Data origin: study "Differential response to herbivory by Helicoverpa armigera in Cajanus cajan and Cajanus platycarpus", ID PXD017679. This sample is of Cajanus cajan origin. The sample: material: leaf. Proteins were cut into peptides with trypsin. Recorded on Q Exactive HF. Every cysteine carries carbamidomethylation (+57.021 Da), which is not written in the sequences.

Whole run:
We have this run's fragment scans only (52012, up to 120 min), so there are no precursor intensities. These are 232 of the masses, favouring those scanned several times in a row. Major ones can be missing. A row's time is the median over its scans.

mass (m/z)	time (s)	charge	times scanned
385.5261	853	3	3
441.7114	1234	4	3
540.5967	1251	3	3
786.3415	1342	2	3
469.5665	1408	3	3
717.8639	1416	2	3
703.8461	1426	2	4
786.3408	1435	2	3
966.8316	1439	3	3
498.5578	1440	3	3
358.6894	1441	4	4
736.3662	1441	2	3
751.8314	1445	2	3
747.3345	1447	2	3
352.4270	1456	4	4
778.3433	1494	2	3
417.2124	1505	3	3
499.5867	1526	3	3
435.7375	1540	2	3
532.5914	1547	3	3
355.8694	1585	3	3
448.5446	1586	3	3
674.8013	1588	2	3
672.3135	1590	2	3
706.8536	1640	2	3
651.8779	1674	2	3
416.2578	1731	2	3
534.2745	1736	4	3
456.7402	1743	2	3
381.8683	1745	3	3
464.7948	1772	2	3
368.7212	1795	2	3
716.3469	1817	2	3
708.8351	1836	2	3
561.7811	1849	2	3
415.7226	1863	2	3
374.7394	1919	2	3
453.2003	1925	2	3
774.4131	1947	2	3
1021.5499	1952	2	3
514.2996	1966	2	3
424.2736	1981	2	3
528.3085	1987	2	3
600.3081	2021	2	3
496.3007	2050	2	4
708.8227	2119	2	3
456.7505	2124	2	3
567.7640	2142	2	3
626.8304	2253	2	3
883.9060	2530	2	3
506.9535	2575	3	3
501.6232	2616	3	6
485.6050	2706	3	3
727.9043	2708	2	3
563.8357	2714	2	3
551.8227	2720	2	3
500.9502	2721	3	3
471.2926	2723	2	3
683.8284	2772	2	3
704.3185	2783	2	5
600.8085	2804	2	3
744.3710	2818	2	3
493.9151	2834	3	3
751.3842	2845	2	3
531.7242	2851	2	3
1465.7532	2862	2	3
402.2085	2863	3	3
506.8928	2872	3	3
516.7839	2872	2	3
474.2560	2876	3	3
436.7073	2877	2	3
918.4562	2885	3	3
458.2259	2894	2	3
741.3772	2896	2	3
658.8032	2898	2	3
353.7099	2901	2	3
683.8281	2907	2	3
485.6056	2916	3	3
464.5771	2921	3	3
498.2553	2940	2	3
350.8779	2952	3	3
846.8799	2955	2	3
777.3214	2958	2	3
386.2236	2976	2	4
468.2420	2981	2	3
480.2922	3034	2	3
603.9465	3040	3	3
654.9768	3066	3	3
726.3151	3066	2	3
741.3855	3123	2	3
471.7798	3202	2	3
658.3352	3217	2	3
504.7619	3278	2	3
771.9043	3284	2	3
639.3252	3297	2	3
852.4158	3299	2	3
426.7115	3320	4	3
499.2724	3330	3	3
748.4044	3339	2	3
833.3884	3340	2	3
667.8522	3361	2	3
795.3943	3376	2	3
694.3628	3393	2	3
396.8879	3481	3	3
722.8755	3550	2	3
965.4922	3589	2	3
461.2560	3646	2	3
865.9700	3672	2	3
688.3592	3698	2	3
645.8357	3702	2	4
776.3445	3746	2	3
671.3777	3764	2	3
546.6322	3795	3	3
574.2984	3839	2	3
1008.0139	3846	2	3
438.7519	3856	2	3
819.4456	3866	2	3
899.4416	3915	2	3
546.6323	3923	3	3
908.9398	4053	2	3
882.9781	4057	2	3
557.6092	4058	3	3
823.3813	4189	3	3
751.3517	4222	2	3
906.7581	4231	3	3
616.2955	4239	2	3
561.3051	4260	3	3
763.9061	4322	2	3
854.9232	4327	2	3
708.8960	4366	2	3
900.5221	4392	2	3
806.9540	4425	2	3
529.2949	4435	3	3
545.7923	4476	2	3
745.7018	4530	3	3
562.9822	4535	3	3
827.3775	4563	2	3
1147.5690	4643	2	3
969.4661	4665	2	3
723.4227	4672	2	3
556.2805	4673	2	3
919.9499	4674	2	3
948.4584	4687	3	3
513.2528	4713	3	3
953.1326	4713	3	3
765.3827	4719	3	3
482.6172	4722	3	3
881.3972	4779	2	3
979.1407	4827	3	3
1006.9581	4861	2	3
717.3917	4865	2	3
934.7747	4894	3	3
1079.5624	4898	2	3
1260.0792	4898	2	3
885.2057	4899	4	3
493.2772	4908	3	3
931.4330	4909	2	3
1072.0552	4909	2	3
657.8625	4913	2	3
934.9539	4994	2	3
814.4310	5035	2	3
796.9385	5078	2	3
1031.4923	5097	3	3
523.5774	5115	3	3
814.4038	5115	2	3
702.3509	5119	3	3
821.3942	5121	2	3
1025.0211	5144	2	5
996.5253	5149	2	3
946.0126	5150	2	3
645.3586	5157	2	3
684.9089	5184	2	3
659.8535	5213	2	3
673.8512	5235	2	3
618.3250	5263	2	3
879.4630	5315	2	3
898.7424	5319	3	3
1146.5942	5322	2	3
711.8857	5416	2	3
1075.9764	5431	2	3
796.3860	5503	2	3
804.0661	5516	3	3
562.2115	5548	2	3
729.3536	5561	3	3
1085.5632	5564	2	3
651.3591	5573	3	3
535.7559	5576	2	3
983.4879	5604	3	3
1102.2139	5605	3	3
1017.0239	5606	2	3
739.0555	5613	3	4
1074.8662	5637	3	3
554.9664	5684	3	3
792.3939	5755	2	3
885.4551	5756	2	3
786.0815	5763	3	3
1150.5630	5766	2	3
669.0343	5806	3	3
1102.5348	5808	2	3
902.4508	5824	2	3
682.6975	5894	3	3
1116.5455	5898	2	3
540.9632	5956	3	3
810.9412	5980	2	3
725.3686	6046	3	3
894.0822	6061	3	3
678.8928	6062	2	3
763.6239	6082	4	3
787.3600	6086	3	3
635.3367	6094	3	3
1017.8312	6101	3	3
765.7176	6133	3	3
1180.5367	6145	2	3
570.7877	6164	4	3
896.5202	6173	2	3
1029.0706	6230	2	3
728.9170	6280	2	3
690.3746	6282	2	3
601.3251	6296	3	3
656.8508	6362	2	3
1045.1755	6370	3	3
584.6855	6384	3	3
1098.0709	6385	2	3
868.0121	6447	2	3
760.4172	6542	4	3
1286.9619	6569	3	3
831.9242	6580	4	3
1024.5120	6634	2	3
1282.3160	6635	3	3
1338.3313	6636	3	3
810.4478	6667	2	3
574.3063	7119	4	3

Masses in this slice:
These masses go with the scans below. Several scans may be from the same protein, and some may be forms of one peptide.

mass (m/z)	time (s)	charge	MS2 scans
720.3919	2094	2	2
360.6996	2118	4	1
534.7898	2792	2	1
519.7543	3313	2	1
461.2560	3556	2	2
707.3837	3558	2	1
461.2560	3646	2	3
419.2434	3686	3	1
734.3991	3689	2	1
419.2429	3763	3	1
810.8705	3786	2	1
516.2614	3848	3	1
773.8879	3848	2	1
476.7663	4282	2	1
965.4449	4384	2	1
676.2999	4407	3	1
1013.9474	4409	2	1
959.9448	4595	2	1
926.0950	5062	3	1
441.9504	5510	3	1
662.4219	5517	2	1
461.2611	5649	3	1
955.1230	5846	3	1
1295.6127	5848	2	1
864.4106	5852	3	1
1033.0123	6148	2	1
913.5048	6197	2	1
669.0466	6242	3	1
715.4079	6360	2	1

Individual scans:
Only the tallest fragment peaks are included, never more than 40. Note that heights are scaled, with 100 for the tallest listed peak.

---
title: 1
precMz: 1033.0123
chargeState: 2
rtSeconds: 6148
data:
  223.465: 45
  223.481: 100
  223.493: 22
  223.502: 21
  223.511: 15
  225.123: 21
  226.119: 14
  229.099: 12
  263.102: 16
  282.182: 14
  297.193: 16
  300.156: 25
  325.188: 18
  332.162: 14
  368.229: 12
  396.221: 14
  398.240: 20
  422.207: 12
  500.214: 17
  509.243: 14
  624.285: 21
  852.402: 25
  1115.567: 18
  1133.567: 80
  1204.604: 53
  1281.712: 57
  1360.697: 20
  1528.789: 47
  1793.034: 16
Candidate: TTFDAPAGVAPLALDMASMGK via the M+1 peak
Conf.: 90%
Alternatives: -
Peaks accounted for: {"int. PAG": 226.12, "int. APL": 282.18, "int. ALD": 300.16, "int. PAGV": 325.19, "b3-H2O": 332.16, "y4": 422.21, "y6": 624.29, "y8": 852.40, "y11-H2O": 1115.57, "y11": 1133.57, "y12": 1204.60, "y14": 1360.70, "y16": 1528.79}

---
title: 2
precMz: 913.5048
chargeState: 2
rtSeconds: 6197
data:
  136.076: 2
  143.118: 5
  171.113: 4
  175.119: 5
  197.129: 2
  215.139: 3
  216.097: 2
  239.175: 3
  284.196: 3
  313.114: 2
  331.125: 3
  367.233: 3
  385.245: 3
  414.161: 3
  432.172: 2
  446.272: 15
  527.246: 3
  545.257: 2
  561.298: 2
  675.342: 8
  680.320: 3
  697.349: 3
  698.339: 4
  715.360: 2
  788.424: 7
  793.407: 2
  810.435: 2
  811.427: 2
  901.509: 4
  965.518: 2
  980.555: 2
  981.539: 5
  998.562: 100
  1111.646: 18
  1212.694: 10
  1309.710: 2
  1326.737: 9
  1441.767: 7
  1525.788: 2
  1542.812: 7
Candidate: GLLTDNTLPLLNDSALR
Conf.: 99%
Alternatives: -
Peaks accounted for: {"a2": 143.12, "b2": 171.11, "y1": 175.12, "int. LT-H2O": 197.13, "int. LT": 215.14, "int. NT": 216.10, "b3": 284.20, "int. TDN-H2O": 313.11, "int. TDN": 331.13, "b4-H2O": 367.23, "b4": 385.25, "int. TDNT": 432.17, "y4": 446.27, "y5": 561.30, "y6": 675.34, "b7-H2O": 697.35, "b7-NH3": 698.34, "b7": 715.36, "y7": 788.42, "b8-H2O": 810.44, "b8-NH3": 811.43, "y8": 901.51, "y9-H2O": 980.56, "y9-NH3": 981.54, "y9": 998.56, "y10": 1111.65, "y11": 1212.69, "y12-NH3": 1309.71, "y12": 1326.74, "y13": 1441.77, "y14-NH3": 1525.79, "y14": 1542.81}

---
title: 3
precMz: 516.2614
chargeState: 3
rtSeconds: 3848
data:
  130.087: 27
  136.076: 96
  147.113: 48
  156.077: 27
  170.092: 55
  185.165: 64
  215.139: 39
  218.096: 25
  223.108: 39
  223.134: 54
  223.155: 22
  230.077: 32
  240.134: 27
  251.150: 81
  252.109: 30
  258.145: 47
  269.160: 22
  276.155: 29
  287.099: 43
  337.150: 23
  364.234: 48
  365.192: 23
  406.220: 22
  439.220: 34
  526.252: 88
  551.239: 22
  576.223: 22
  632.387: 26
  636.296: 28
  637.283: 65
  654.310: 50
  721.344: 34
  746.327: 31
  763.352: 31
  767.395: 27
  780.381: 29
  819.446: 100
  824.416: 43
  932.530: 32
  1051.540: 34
Candidate: NMLHNLGLQSYEK
Conf.: 99%
Alternatives: -
Peaks accounted for: {"y1-NH3": 130.09, "imm(Y)": 136.08, "y1": 147.11, "a2": 218.10, "int. LH-CO": 223.16, "int. LH": 251.15, "int. HN": 252.11, "y2-H2O": 258.15, "y2": 276.16, "int. LHN": 365.19, "y3": 439.22, "y4": 526.25, "y5-H2O": 636.30, "y5-NH3": 637.28, "y5": 654.31, "b7-NH3": 763.35, "y6": 767.40, "b7": 780.38, "y7": 824.42, "y9": 1051.54}

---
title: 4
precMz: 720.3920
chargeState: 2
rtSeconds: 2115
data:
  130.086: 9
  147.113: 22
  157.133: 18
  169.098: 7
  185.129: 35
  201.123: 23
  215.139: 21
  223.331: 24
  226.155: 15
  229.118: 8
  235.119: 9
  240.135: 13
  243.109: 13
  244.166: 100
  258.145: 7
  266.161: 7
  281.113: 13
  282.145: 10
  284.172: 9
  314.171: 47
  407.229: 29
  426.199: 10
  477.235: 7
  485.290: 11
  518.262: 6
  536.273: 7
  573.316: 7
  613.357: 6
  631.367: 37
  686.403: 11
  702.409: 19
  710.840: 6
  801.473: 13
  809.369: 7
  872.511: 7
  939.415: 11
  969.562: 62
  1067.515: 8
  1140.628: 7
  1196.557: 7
Candidate: EVAGNPAVAPHLHK
Conf.: 99%
Alternatives: -
Peaks accounted for: {"y1-NH3": 130.09, "y1": 147.11, "a2": 201.12, "b2": 229.12, "int. AGN": 243.11, "y2-H2O": 266.16, "b3-H2O": 282.15, "y2": 284.17, "y9^2": 485.29, "int. PAVAPH": 573.32, "y5": 631.37, "y6": 702.41, "y7": 801.47, "y8": 872.51, "y9": 969.56, "y11": 1140.63}

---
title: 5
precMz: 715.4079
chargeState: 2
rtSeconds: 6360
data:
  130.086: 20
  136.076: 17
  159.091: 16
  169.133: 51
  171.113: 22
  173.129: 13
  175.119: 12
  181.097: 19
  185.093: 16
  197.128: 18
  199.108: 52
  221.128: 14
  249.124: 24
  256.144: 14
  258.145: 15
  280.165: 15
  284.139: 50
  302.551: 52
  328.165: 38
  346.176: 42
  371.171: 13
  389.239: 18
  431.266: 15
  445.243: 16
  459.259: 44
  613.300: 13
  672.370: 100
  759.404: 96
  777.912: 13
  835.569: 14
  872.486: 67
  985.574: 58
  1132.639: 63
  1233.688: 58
Candidate: VPTFLISPWIEK
Conf.: 99%
Alternatives: -
Peaks accounted for: {"y1-NH3": 130.09, "imm(W)": 159.09, "a2": 169.13, "int. PT-CO": 171.11, "int. PT-H2O": 181.10, "int. SP": 185.09, "b2": 197.13, "int. PT": 199.11, "int. TF-CO": 221.13, "int. TF": 249.12, "int. PW-CO": 256.14, "y2-H2O": 258.15, "b3-H2O": 280.17, "int. PW": 284.14, "int. PTF-H2O": 328.17, "int. PTF": 346.18, "int. SPW": 371.17, "y3": 389.24, "b4": 445.24, "int. PTFL": 459.26, "y5": 672.37, "y6": 759.40, "y7": 872.49, "y8": 985.57, "y9": 1132.64, "y10": 1233.69}

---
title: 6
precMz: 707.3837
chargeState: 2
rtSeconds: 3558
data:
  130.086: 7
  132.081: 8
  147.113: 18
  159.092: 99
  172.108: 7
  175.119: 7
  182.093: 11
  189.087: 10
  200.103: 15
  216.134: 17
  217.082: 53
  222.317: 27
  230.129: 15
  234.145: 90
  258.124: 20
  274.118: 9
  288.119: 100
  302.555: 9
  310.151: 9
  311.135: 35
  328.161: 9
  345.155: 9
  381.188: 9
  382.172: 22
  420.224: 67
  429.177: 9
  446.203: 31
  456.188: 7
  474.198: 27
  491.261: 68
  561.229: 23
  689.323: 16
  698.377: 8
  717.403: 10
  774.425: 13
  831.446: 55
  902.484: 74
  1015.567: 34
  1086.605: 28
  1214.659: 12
Candidate: QAQALAGGPFVQAR
Conf.: 99%
Alternatives: -
Peaks accounted for: {"a2": 172.11, "y1": 175.12, "b2-H2O": 182.09, "b2": 200.10, "b3-H2O": 310.15, "b3-NH3": 311.14, "b3": 328.16, "b4-H2O": 381.19, "b4-NH3": 382.17, "precursor-H2O^2": 698.38, "y6": 717.40, "y7": 774.43, "y8": 831.45, "y9": 902.48, "y10": 1015.57, "y11": 1086.61, "y12": 1214.66}

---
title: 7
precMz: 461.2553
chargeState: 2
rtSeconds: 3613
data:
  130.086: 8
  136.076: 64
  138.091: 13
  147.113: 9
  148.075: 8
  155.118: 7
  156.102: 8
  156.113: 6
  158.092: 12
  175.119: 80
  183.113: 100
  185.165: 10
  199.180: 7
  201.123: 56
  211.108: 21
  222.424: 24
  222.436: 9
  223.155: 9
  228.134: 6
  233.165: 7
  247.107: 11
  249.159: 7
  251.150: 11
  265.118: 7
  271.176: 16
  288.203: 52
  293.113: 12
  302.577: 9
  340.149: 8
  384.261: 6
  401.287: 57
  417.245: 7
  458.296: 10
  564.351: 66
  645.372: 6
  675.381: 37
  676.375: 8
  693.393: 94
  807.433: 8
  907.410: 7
Candidate: EVEYILR
Conf.: 55%
Alternatives: EVYEILR (20%)
Two adjacent residues could be the other way round.
Peaks accounted for, taking the likeliest candidate: {"imm(Y)": 136.08, "y1-NH3": 158.09, "y1": 175.12, "a2": 201.12, "b2-H2O": 211.11, "int. EY-CO": 265.12, "y2-NH3": 271.18, "y2": 288.20, "int. EY": 293.11, "b3-H2O": 340.15, "y3-NH3": 384.26, "y3": 401.29, "y4": 564.35, "y5-H2O": 675.38, "y5": 693.39}

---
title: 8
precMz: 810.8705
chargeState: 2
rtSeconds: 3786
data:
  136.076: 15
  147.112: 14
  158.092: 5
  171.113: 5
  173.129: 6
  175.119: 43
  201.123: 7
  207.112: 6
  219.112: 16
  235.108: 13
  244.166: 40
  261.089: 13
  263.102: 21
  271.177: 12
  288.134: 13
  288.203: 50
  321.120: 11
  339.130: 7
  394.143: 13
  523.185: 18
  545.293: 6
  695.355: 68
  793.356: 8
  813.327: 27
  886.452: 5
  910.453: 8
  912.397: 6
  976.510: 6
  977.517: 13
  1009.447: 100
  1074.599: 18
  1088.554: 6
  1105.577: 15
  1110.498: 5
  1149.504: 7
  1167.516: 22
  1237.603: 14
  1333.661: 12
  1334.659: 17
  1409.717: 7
Candidate: FASFGTPVGSCGNYR via the M+1 peak
Conf.: 99%
Alternatives: -
Peaks accounted for: {"imm(Y)": 136.08, "y1-NH3": 158.09, "y1": 175.12, "b2": 219.11, "b3-H2O": 288.13, "y7": 813.33, "y8": 912.40, "y9": 1009.45, "y10": 1110.50, "y11-H2O": 1149.50, "y11": 1167.52}

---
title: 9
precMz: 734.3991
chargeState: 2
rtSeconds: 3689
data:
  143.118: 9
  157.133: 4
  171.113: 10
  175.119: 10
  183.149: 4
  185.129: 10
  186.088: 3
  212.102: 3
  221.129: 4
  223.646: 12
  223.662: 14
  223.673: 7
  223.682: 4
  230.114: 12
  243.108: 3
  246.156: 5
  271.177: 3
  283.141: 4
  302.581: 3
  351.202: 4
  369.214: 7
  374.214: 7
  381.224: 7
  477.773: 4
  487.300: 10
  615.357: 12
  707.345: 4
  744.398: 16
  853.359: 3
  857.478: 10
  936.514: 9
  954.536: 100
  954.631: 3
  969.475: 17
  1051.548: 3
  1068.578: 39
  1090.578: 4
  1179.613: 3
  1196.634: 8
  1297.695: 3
Candidate: VATQNPIEQLQAR
Conf.: 99%
Alternatives: -
Peaks accounted for: {"a2": 143.12, "b2": 171.11, "y1": 175.12, "int. NP": 212.10, "int. TQ": 230.11, "int. QN": 243.11, "y2": 246.16, "y3": 374.21, "y8^2": 477.77, "y4": 487.30, "y5": 615.36, "y6": 744.40, "y7": 857.48, "y8": 954.54, "y9-NH3": 1051.55, "y9": 1068.58, "y10-NH3": 1179.61, "y10": 1196.63, "y11": 1297.70}

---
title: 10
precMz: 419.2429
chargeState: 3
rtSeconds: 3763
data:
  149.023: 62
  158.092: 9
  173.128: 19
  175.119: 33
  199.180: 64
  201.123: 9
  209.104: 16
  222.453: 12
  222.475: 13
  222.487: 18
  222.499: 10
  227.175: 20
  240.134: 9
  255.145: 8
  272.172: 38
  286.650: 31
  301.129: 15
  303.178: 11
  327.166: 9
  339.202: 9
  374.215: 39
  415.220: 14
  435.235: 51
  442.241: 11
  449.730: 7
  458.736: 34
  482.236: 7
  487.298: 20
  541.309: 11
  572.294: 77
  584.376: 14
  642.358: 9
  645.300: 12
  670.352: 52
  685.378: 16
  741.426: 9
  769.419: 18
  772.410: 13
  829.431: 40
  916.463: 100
Candidate: ILLSGSIHYPR
Conf.: 50%
Alternatives: ILISGSIHYPR (50%)
Leucine and isoleucine cannot be told apart here.
Peaks accounted for, taking the likeliest candidate: {"y1-NH3": 158.09, "int. LS-CO": 173.13, "y1": 175.12, "a2": 199.18, "int. LS": 201.12, "b2": 227.18, "y2-NH3": 255.15, "y2": 272.17, "y4^2": 286.65, "int. HY": 301.13, "y7^2": 415.22, "y3": 435.24, "y8-H2O^2": 449.73, "y8^2": 458.74, "b10^2": 541.31, "y4": 572.29, "y5": 685.38, "y6": 772.41, "y7": 829.43, "y8": 916.46}

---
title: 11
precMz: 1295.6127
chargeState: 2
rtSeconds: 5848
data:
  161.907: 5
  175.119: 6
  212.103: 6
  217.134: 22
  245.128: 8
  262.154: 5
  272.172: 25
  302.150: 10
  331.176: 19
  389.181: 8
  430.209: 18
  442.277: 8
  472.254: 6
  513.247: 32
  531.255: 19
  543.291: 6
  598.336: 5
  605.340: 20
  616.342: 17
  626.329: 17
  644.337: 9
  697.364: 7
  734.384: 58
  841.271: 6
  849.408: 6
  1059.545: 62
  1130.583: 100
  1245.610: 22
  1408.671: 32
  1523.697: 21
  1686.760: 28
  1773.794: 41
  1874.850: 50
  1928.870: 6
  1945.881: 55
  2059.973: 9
Candidate: TAGGPFIATSYDYDAPLDEYGLPR via the M+1 peak
Conf.: 99%
Alternatives: -
Peaks accounted for: {"y1": 175.12, "b3-H2O": 212.10, "int. PF-CO": 217.13, "int. PF": 245.13, "y2": 272.17, "int. GPF": 302.15, "y4": 442.28, "b6-H2O": 513.25, "b6": 531.26, "y5": 605.34, "a7": 616.34, "b7-H2O": 626.33, "b7": 644.34, "b8-H2O": 697.36, "y6": 734.38, "y7": 849.41, "y9": 1059.55, "y10": 1130.58, "y11": 1245.61, "y12": 1408.67, "y13": 1523.70, "y14": 1686.76, "y15": 1773.79, "y16": 1874.85, "y17": 1945.88}

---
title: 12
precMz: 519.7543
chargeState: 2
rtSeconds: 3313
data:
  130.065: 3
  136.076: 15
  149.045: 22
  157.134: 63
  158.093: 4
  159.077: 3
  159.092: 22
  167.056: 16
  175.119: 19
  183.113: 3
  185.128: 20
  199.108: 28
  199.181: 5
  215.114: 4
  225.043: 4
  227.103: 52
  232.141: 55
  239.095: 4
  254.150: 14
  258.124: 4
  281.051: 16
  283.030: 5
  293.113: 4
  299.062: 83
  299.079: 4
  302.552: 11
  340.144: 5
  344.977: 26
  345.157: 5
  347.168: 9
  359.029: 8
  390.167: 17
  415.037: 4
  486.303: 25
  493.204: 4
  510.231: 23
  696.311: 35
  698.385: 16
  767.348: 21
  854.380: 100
Candidate: AISAWYN[+0.9840]GR
Conf.: 99%
Alternatives: -
Peaks accounted for: {"imm(Y)": 136.08, "a2": 157.13, "y1-NH3": 158.09, "int. SA": 159.08, "imm(W)": 159.09, "y1": 175.12, "b2": 185.13, "y2-NH3": 215.11, "y2": 232.14, "b3-H2O": 254.15, "int. AW": 258.12, "y5-NH3^2": 340.14, "int. SAW": 345.16, "y3": 347.17, "y4-NH3": 493.20, "y4": 510.23, "y5": 696.31, "y6": 767.35, "y7": 854.38}

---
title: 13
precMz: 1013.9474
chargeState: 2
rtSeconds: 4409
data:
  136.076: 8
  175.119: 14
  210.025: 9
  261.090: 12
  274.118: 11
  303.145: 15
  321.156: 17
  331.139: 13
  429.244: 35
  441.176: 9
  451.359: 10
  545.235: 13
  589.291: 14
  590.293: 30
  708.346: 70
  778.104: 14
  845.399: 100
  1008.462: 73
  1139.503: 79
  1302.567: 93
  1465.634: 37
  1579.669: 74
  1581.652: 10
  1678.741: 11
Candidate: GGSFVNYYMYHGGTNFGR
Conf.: 99%
Alternatives: -
Peaks accounted for: {"imm(Y)": 136.08, "y1": 175.12, "b4-H2O": 331.14, "int. NYY": 441.18, "b6-NH3": 545.24, "y7": 708.35, "y8": 845.40, "y9": 1008.46, "y10": 1139.50, "y11": 1302.57, "y12": 1465.63, "y13": 1579.67, "y14": 1678.74}

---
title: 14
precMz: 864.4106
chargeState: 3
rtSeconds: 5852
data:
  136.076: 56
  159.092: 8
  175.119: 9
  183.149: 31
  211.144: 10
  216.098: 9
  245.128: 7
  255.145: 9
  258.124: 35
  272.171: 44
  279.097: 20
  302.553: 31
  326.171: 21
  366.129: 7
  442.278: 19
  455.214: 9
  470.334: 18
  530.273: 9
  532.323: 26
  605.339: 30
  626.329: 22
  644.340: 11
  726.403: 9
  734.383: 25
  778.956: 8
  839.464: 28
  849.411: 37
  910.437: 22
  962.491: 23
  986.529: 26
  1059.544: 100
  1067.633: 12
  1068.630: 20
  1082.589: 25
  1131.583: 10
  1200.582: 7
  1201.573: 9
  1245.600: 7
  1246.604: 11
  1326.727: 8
Candidate: TAGGPFIATSYDYDAPLDEYGLPR via the M+2 peak
Conf.: 90%
Alternatives: -
Peaks accounted for: {"imm(Y)": 136.08, "y1": 175.12, "int. PL-CO": 183.15, "int. PL": 211.14, "int. PF": 245.13, "y2-NH3": 255.15, "y2": 272.17, "int. YD": 279.10, "int. PLD": 326.17, "int. SYD": 366.13, "y4": 442.28, "int. PLDE": 455.21, "y9^2": 530.27, "y5": 605.34, "b7-H2O": 626.33, "b7": 644.34, "y6": 734.38, "y7": 849.41, "y8": 962.49, "y9": 1059.54, "y11": 1245.60, "y11 M+1": 1246.60}

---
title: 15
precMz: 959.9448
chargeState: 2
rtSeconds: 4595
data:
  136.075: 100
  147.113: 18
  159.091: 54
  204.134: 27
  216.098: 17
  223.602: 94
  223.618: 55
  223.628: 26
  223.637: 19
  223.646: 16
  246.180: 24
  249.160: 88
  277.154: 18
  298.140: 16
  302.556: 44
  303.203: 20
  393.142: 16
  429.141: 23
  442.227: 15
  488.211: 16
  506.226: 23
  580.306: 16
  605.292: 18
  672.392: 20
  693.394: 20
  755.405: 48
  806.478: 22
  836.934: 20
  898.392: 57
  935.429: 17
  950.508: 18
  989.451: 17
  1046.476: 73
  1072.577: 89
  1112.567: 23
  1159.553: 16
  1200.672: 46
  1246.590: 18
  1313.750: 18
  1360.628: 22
Candidate: WGSDINSLGSYSYDAVGK
Conf.: 90%
Alternatives: -
Peaks accounted for: {"imm(Y)": 136.08, "y1": 147.11, "imm(W)": 159.09, "y2": 204.13, "y3": 303.20, "y9": 989.45, "y10": 1046.48, "y11": 1159.55, "y12": 1246.59, "y13": 1360.63}
Likely co-fragmented peptide: LYGGDVLKHEILGNYVK (2+), giving y2 246.18, b2 277.15, b5 506.23, y5 580.31, b6 605.29, y6 693.39, y7 806.48, y9 1072.58, b10 1112.57, y10 1200.67, y11 1313.75

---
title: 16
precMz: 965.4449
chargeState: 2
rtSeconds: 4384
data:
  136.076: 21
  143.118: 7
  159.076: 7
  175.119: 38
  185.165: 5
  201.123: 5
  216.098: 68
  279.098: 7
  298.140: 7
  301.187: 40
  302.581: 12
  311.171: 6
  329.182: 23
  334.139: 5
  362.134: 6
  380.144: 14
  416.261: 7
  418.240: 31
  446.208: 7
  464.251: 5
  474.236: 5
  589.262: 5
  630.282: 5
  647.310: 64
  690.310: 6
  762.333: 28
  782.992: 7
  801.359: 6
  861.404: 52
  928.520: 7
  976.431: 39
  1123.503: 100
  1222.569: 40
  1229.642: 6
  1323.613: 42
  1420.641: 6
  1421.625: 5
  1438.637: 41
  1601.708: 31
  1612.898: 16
Candidate: TGGLYDTVFDVDNDKDR
Conf.: 99%
Alternatives: -
Peaks accounted for: {"imm(Y)": 136.08, "b2": 159.08, "y1": 175.12, "int. TV": 201.12, "b3": 216.10, "int. YD": 279.10, "a4": 301.19, "b4-H2O": 311.17, "b4": 329.18, "int. YDT-H2O": 362.13, "int. YDT": 380.14, "y3": 418.24, "b5-H2O": 474.24, "b6-H2O": 589.26, "y5-NH3": 630.28, "y5": 647.31, "b7-H2O": 690.31, "y6": 762.33, "y13^2": 801.36, "y7": 861.40, "y8": 976.43, "y9": 1123.50, "y10": 1222.57, "y11": 1323.61, "y12-H2O": 1420.64, "y12-NH3": 1421.63, "y12": 1438.64, "y13": 1601.71}

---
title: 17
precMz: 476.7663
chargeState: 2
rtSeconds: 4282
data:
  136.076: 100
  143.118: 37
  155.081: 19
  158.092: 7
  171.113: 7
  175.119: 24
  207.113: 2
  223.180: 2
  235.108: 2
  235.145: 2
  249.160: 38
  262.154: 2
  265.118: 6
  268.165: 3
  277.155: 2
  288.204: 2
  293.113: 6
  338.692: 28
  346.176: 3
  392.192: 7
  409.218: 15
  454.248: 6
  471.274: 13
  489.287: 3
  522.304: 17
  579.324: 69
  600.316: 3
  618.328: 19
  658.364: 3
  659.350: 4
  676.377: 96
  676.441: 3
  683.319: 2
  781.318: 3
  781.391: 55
Candidate: YIPGISFR
Conf.: 99%
Alternatives: -
Peaks accounted for: {"imm(Y)": 136.08, "int. GI-CO": 143.12, "int. PG": 155.08, "y1-NH3": 158.09, "int. GI": 171.11, "y1": 175.12, "int. SF-CO": 207.11, "int. SF": 235.11, "a2": 249.16, "int. IPG": 268.17, "b2": 277.16, "y6^2": 338.69, "y3-NH3": 392.19, "y3": 409.22, "y4": 522.30, "y5": 579.32, "y6-H2O": 658.36, "y6-NH3": 659.35, "y6": 676.38}

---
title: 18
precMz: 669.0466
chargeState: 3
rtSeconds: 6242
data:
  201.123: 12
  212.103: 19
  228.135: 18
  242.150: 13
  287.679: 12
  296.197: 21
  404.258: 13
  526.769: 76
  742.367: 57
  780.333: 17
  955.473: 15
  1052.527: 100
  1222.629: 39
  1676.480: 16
Candidate: ISLLSVAVGLPNVGPHFER
Conf.: 90%
Alternatives: -
Peaks accounted for: {"b2": 201.12, "int. PN": 212.10, "int. AVG": 228.14, "b3-H2O": 296.20, "y9^2": 526.77, "y6": 742.37, "y8": 955.47, "y9": 1052.53, "y11": 1222.63}

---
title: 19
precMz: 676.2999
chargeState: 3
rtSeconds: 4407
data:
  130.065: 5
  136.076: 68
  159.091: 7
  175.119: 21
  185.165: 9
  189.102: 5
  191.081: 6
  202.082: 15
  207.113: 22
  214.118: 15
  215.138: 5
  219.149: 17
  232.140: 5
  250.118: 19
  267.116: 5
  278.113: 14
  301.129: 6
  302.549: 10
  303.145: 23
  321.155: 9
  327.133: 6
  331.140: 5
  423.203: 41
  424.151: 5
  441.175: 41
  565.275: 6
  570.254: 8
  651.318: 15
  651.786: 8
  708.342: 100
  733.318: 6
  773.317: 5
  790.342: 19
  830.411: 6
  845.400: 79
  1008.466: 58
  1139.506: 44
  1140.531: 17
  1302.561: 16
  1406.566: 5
The same neutral mass as scan 13, at another charge and at about the same time. Shared peaks include that scan's y1, y7, y8, y9, y10 and y11.
Candidate: GGSFVNYYMYHGGTNFGR
Conf.: 99%
Alternatives: -
Peaks accounted for: {"imm(Y)": 136.08, "y1": 175.12, "b3": 202.08, "int. VN": 214.12, "y2": 232.14, "int. NY-CO": 250.12, "int. NY": 278.11, "int. YH": 301.13, "int. YY": 327.13, "b4-H2O": 331.14, "y8^2": 423.20, "int. NYY": 441.18, "y10^2": 570.25, "y6": 651.32, "y11^2": 651.79, "y7": 708.34, "y12^2": 733.32, "y13^2": 790.34, "y8": 845.40, "y9": 1008.47, "y10": 1139.51, "y11": 1302.56}

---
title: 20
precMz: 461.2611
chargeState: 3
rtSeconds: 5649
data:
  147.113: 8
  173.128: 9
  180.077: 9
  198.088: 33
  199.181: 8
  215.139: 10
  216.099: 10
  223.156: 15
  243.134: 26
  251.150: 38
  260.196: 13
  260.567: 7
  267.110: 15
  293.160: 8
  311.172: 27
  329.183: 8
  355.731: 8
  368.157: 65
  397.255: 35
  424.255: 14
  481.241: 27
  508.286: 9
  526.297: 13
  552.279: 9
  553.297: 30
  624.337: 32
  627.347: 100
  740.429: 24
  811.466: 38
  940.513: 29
Candidate: QSLLEALTEHIK
Conf.: 99%
Alternatives: -
Peaks accounted for: {"y1": 147.11, "b2-H2O": 198.09, "int. LT": 215.14, "b2": 216.10, "int. HI-CO": 223.16, "int. LE": 243.13, "int. HI": 251.15, "y2": 260.20, "int. EH": 267.11, "b3-H2O": 311.17, "b3": 329.18, "int. TEH": 368.16, "y3": 397.26, "b4-H2O": 424.26, "int. LTEH": 481.24, "y4-H2O": 508.29, "y4": 526.30, "b5-H2O": 553.30, "b6-H2O": 624.34, "y5": 627.35, "y6": 740.43, "y7": 811.47, "y8": 940.51}

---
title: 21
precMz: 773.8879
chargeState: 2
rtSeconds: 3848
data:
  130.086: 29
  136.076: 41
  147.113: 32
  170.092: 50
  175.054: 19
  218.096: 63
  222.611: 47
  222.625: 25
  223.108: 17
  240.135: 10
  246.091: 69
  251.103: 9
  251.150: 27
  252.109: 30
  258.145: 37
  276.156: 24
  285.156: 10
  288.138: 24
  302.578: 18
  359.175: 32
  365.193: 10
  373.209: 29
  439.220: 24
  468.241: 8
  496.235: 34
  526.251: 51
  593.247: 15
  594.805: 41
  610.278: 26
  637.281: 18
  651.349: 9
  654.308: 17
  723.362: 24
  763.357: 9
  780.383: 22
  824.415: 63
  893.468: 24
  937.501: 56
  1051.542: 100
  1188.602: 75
The same neutral mass as scan 3, at another charge and at about the same time. The peaks in common include that scan's b7, y1, y2, y3, y4, y5, y7 and y9.
Candidate: NMLHNLGLQSYEK
Conf.: 99%
Alternatives: -
Peaks accounted for: {"y1-NH3": 130.09, "imm(Y)": 136.08, "y1": 147.11, "a2": 218.10, "int. SY-CO": 223.11, "b2": 246.09, "int. SY": 251.10, "int. LH": 251.15, "int. HN": 252.11, "y2-H2O": 258.15, "y2": 276.16, "int. NLG": 285.16, "b3": 359.18, "int. LHN": 365.19, "y3": 439.22, "a4": 468.24, "b4": 496.24, "y4": 526.25, "b5-NH3": 593.25, "y10^2": 594.81, "b5": 610.28, "y5-NH3": 637.28, "y11^2": 651.35, "y5": 654.31, "b6": 723.36, "b7-NH3": 763.36, "b7": 780.38, "y7": 824.42, "b8": 893.47, "y8": 937.50, "y9": 1051.54, "y10": 1188.60}

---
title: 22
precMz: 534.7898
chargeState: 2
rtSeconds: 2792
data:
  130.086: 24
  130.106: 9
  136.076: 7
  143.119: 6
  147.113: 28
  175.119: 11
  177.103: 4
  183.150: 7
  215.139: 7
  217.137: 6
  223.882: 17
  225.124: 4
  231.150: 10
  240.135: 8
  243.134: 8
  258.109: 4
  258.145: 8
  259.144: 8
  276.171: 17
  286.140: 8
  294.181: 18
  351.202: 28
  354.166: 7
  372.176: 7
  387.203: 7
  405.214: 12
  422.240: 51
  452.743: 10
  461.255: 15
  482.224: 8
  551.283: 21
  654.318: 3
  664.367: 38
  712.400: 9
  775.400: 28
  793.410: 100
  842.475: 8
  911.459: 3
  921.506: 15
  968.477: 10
Candidate: FKELEAGFK
Conf.: 99%
Alternatives: -
Peaks accounted for: {"y1-NH3": 130.09, "y1": 147.11, "int. EL-CO": 215.14, "int. EL-H2O": 225.12, "int. KE-H2O": 240.14, "int. EL": 243.13, "int. EAG": 258.11, "int. KE": 258.15, "b2-NH3": 259.14, "b2": 276.17, "y2": 294.18, "y3": 351.20, "int. ELE-H2O": 354.17, "int. ELE": 372.18, "b3-H2O": 387.20, "b3": 405.21, "y4": 422.24, "y8-NH3^2": 452.74, "y8^2": 461.26, "y5": 551.28, "y6": 664.37, "b7": 775.40, "y7": 793.41, "y8": 921.51}

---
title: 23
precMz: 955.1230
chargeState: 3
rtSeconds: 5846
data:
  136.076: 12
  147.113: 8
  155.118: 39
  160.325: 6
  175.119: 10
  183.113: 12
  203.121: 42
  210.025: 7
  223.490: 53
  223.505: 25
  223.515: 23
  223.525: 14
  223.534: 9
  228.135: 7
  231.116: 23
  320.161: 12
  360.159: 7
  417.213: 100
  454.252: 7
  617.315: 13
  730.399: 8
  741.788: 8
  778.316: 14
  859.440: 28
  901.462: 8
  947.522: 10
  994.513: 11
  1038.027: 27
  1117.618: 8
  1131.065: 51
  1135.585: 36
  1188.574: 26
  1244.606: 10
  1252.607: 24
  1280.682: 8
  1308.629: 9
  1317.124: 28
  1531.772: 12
Candidate: VMEQDWSWNRPALDYLELYHAAR
Conf.: 99%
Alternatives: -
Peaks accounted for: {"imm(Y)": 136.08, "y1": 175.12, "a2": 203.12, "b2": 231.12, "b3": 360.16, "y4": 454.25, "y5": 617.32, "y6": 730.40, "y7": 859.44, "y15^2": 901.46, "y16^2": 994.51, "y17^2": 1038.03, "y18^2": 1131.07, "y9": 1135.59, "y19^2": 1188.57, "y20^2": 1252.61, "y21^2": 1317.12}

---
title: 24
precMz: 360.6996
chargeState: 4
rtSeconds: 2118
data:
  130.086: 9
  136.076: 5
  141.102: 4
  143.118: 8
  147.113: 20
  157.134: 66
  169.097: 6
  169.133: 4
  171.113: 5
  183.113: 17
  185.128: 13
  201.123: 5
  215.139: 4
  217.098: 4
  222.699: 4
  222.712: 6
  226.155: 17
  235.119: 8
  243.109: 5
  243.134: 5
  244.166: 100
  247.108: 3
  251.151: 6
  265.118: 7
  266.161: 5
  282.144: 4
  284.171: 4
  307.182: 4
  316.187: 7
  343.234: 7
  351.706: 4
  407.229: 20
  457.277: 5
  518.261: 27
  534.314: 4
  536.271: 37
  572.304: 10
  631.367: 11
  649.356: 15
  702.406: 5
The same neutral mass as scan 4, in a different charge state and at about the same time. Recurring here: scan 4's y1, y2, y5 and y6.
Candidate: EVAGNPAVAPHLHK
Conf.: 90%
Alternatives: -
Peaks accounted for: {"y1-NH3": 130.09, "y1": 147.11, "a2": 201.12, "y2-H2O": 266.16, "b3-H2O": 282.14, "y2": 284.17, "y5^2": 316.19, "y6^2": 351.71, "y4": 534.31, "y5": 631.37, "y6": 702.41}

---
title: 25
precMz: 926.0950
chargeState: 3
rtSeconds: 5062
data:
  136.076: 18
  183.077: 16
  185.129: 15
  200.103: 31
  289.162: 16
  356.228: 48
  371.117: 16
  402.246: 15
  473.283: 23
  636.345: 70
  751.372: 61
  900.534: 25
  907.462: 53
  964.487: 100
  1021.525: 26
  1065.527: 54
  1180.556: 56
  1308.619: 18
Candidate: AQAQGLETNGFSFDGADTGGVDYALNR via the M+2 peak
Conf.: 90%
Alternatives: -
Peaks accounted for: {"imm(Y)": 136.08, "b2-NH3": 183.08, "int. AL": 185.13, "b2": 200.10, "y2": 289.16, "y3": 402.25, "y4": 473.28, "y5": 636.35, "y6": 751.37, "y8": 907.46, "y9": 964.49, "y10": 1065.53, "y11": 1180.56, "y13": 1308.62}

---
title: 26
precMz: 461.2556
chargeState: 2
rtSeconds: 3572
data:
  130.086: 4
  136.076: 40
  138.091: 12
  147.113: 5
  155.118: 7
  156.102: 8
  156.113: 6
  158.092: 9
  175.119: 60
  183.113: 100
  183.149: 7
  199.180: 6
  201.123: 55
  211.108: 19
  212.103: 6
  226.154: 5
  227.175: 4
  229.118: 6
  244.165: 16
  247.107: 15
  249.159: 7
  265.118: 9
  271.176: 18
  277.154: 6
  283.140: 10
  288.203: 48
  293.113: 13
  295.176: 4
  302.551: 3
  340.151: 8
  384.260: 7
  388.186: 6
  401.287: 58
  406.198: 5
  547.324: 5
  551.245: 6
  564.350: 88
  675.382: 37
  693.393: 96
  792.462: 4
Candidate: EVEYILR
Conf.: 70%
Alternatives: -
Peaks accounted for: {"imm(Y)": 136.08, "y1-NH3": 158.09, "y1": 175.12, "int. IL-CO": 199.18, "a2": 201.12, "b2-H2O": 211.11, "int. IL": 227.18, "b2": 229.12, "int. YI-CO": 249.16, "int. EY-CO": 265.12, "y2-NH3": 271.18, "int. YI": 277.15, "y2": 288.20, "int. EY": 293.11, "b3-H2O": 340.15, "y3-NH3": 384.26, "int. EYI-H2O": 388.19, "y3": 401.29, "int. EYI": 406.20, "y4-NH3": 547.32, "y4": 564.35, "y5-H2O": 675.38, "y5": 693.39, "y6": 792.46}

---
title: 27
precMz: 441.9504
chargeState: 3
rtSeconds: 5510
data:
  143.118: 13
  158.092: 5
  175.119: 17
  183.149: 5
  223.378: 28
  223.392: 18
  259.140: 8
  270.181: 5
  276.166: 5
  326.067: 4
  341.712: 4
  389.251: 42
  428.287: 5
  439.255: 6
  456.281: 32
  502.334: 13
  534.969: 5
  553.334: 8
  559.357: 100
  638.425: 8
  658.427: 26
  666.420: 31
Candidate: KVDLPLVGIITR
Conf.: 99%
Alternatives: -
Peaks accounted for: {"y1-NH3": 158.09, "y1": 175.12, "y2-NH3": 259.14, "int. LVG": 270.18, "y2": 276.17, "y3": 389.25, "a4": 428.29, "b4-NH3": 439.26, "b4": 456.28, "y4": 502.33, "b5": 553.33, "y5": 559.36, "a6": 638.43, "y6": 658.43, "b6": 666.42}

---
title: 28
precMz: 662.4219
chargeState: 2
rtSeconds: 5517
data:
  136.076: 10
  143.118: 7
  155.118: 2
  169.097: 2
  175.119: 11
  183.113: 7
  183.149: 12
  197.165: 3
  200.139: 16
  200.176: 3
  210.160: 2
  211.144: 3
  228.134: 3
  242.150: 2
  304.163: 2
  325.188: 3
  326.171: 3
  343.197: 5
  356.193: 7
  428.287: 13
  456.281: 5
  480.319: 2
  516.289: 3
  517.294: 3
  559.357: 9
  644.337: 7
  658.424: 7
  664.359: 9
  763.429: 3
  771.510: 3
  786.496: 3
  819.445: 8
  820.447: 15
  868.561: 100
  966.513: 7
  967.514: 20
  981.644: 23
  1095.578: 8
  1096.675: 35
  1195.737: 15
The same neutral mass as scan 27, at another charge and at about the same time. Shared peaks include scan 27's b4, y1, y5 and y6.
Candidate: KVDLPLVGIITR
Conf.: 99%
Alternatives: -
Peaks accounted for: {"y1": 175.12, "a2": 200.18, "b2-H2O": 210.16, "b2-NH3": 211.14, "b3-H2O": 325.19, "b3-NH3": 326.17, "b3": 343.20, "a4": 428.29, "b4": 456.28, "int. PLVGI": 480.32, "y5": 559.36, "y6": 658.42, "y7": 771.51, "y8": 868.56, "y9": 981.64, "y10": 1096.68, "y11": 1195.74}

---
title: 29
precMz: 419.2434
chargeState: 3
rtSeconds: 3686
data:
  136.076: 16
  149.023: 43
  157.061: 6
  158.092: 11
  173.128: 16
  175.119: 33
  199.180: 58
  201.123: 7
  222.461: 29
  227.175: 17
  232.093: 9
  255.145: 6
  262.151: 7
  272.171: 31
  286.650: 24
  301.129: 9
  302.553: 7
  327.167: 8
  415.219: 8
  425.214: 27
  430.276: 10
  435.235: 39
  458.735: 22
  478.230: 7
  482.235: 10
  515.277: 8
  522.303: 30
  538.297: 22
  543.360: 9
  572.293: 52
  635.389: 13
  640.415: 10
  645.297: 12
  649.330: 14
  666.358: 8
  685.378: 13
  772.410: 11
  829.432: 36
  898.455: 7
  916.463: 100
Candidate: ILLSGSIHYPR
Conf.: 50%
Alternatives: ILISGSIHYPR (50%)
Leucine and isoleucine cannot be told apart here.
Peaks accounted for, taking the likeliest candidate: {"imm(Y)": 136.08, "y1-NH3": 158.09, "int. LS-CO": 173.13, "y1": 175.12, "a2": 199.18, "int. LS": 201.12, "b2": 227.18, "int. SGS": 232.09, "y2-NH3": 255.15, "y2": 272.17, "y4^2": 286.65, "int. HY": 301.13, "y7^2": 415.22, "y3": 435.24, "y8^2": 458.74, "y9^2": 515.28, "y4": 572.29, "y5": 685.38, "y6": 772.41, "y7": 829.43, "y8-H2O": 898.46, "y8": 916.46}

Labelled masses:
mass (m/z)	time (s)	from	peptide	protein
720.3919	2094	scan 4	EVAGNPAVAPHLHK	starch synthase (A0A151T6W8)
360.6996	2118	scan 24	EVAGNPAVAPHLHK	starch synthase (A0A151T6W8)
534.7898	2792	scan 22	FKELEAGFK	SAM domain-containing protein (A0A151SGD1)
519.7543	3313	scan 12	AISAWYN[+0.9840]GR	starch synthase (A0A151T6W8)
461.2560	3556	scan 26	EVEYILR (uncertain)	-
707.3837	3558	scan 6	QAQALAGGPFVQAR	SAM domain-containing protein (A0A151SGD1)
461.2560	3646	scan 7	EVEYILR (uncertain)	-
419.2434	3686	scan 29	ILLSGSIHYPR (I or L uncertain)	Beta-galactosidase (A0A151SHS2)
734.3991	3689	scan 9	VATQNPIEQLQAR	SAM domain-containing protein (A0A151SGD1)
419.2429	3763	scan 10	ILLSGSIHYPR (I or L uncertain)	Beta-galactosidase (A0A151SHS2)
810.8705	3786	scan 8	FASFGTPVGSCGNYR via the M+1 peak	Beta-galactosidase (A0A151SHS2)
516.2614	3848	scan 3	NMLHNLGLQSYEK	SAM domain-containing protein (A0A151SGD1)
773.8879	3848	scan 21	NMLHNLGLQSYEK	SAM domain-containing protein (A0A151SGD1)
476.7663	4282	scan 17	YIPGISFR	Beta-galactosidase (A0A151SHS2)
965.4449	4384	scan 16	TGGLYDTVFDVDNDKDR	starch synthase (A0A151T6W8)
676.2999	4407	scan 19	GGSFVNYYMYHGGTNFGR	Beta-galactosidase (A0A151SHS2)
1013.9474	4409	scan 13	GGSFVNYYMYHGGTNFGR	Beta-galactosidase (A0A151SHS2)
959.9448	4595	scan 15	WGSDINSLGSYSYDAVGK	Polyamine oxidase 2 (A0A151R3N7)
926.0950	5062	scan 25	AQAQGLETNGFSFDGADTGGVDYALNR via the M+2 peak	starch synthase (A0A151T6W8)
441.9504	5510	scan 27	KVDLPLVGIITR	starch synthase (A0A151T6W8)
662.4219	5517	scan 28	KVDLPLVGIITR	starch synthase (A0A151T6W8)
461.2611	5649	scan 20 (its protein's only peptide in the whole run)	QSLLEALTEHIK	Protein CutA (A0A151TSP8) (rests on one peptide)
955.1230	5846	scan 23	VMEQDWSWNRPALDYLELYHAAR	starch synthase (A0A151T6W8)
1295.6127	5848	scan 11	TAGGPFIATSYDYDAPLDEYGLPR via the M+1 peak	Beta-galactosidase (A0A151SHS2)
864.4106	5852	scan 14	TAGGPFIATSYDYDAPLDEYGLPR via the M+2 peak	Beta-galactosidase (A0A151SHS2)
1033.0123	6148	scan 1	TTFDAPAGVAPLALDMASMGK via the M+1 peak	Beta-galactosidase (A0A151SHS2)
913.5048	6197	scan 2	GLLTDNTLPLLNDSALR	SAM domain-containing protein (A0A151SGD1)
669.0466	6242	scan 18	ISLLSVAVGLPNVGPHFER	Beta-galactosidase (A0A151SHS2)
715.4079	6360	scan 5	VPTFLISPWIEK	Phospholipase C 4 (A0A151UA53)

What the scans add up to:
- Scans 1, 8, 10, 11, 13, 14, 17, 18, 19 and 29: 7 peptides of Beta-galactosidase (KK1_000528, A0A151SHS2). These scans cover residues 46-56, 138-145, 288-329, 543-561, 628-648 and 779-793 of its 844 residues.
- Scans 2, 3, 6, 9, 21 and 22: 5 peptides of SAM domain-containing protein (KK1_024372, A0A151SGD1). These scans cover residues 2-23, 83-96, 186-198 and 203-219 of its 249 residues.
- Scans 4, 12, 16, 23, 24, 25, 27 and 28: 6 peptides of starch synthase (KK1_017328, A0A151T6W8). These scans cover residues 816-829, 878-889, 992-1044 and 1054-1076 of its 1079 residues.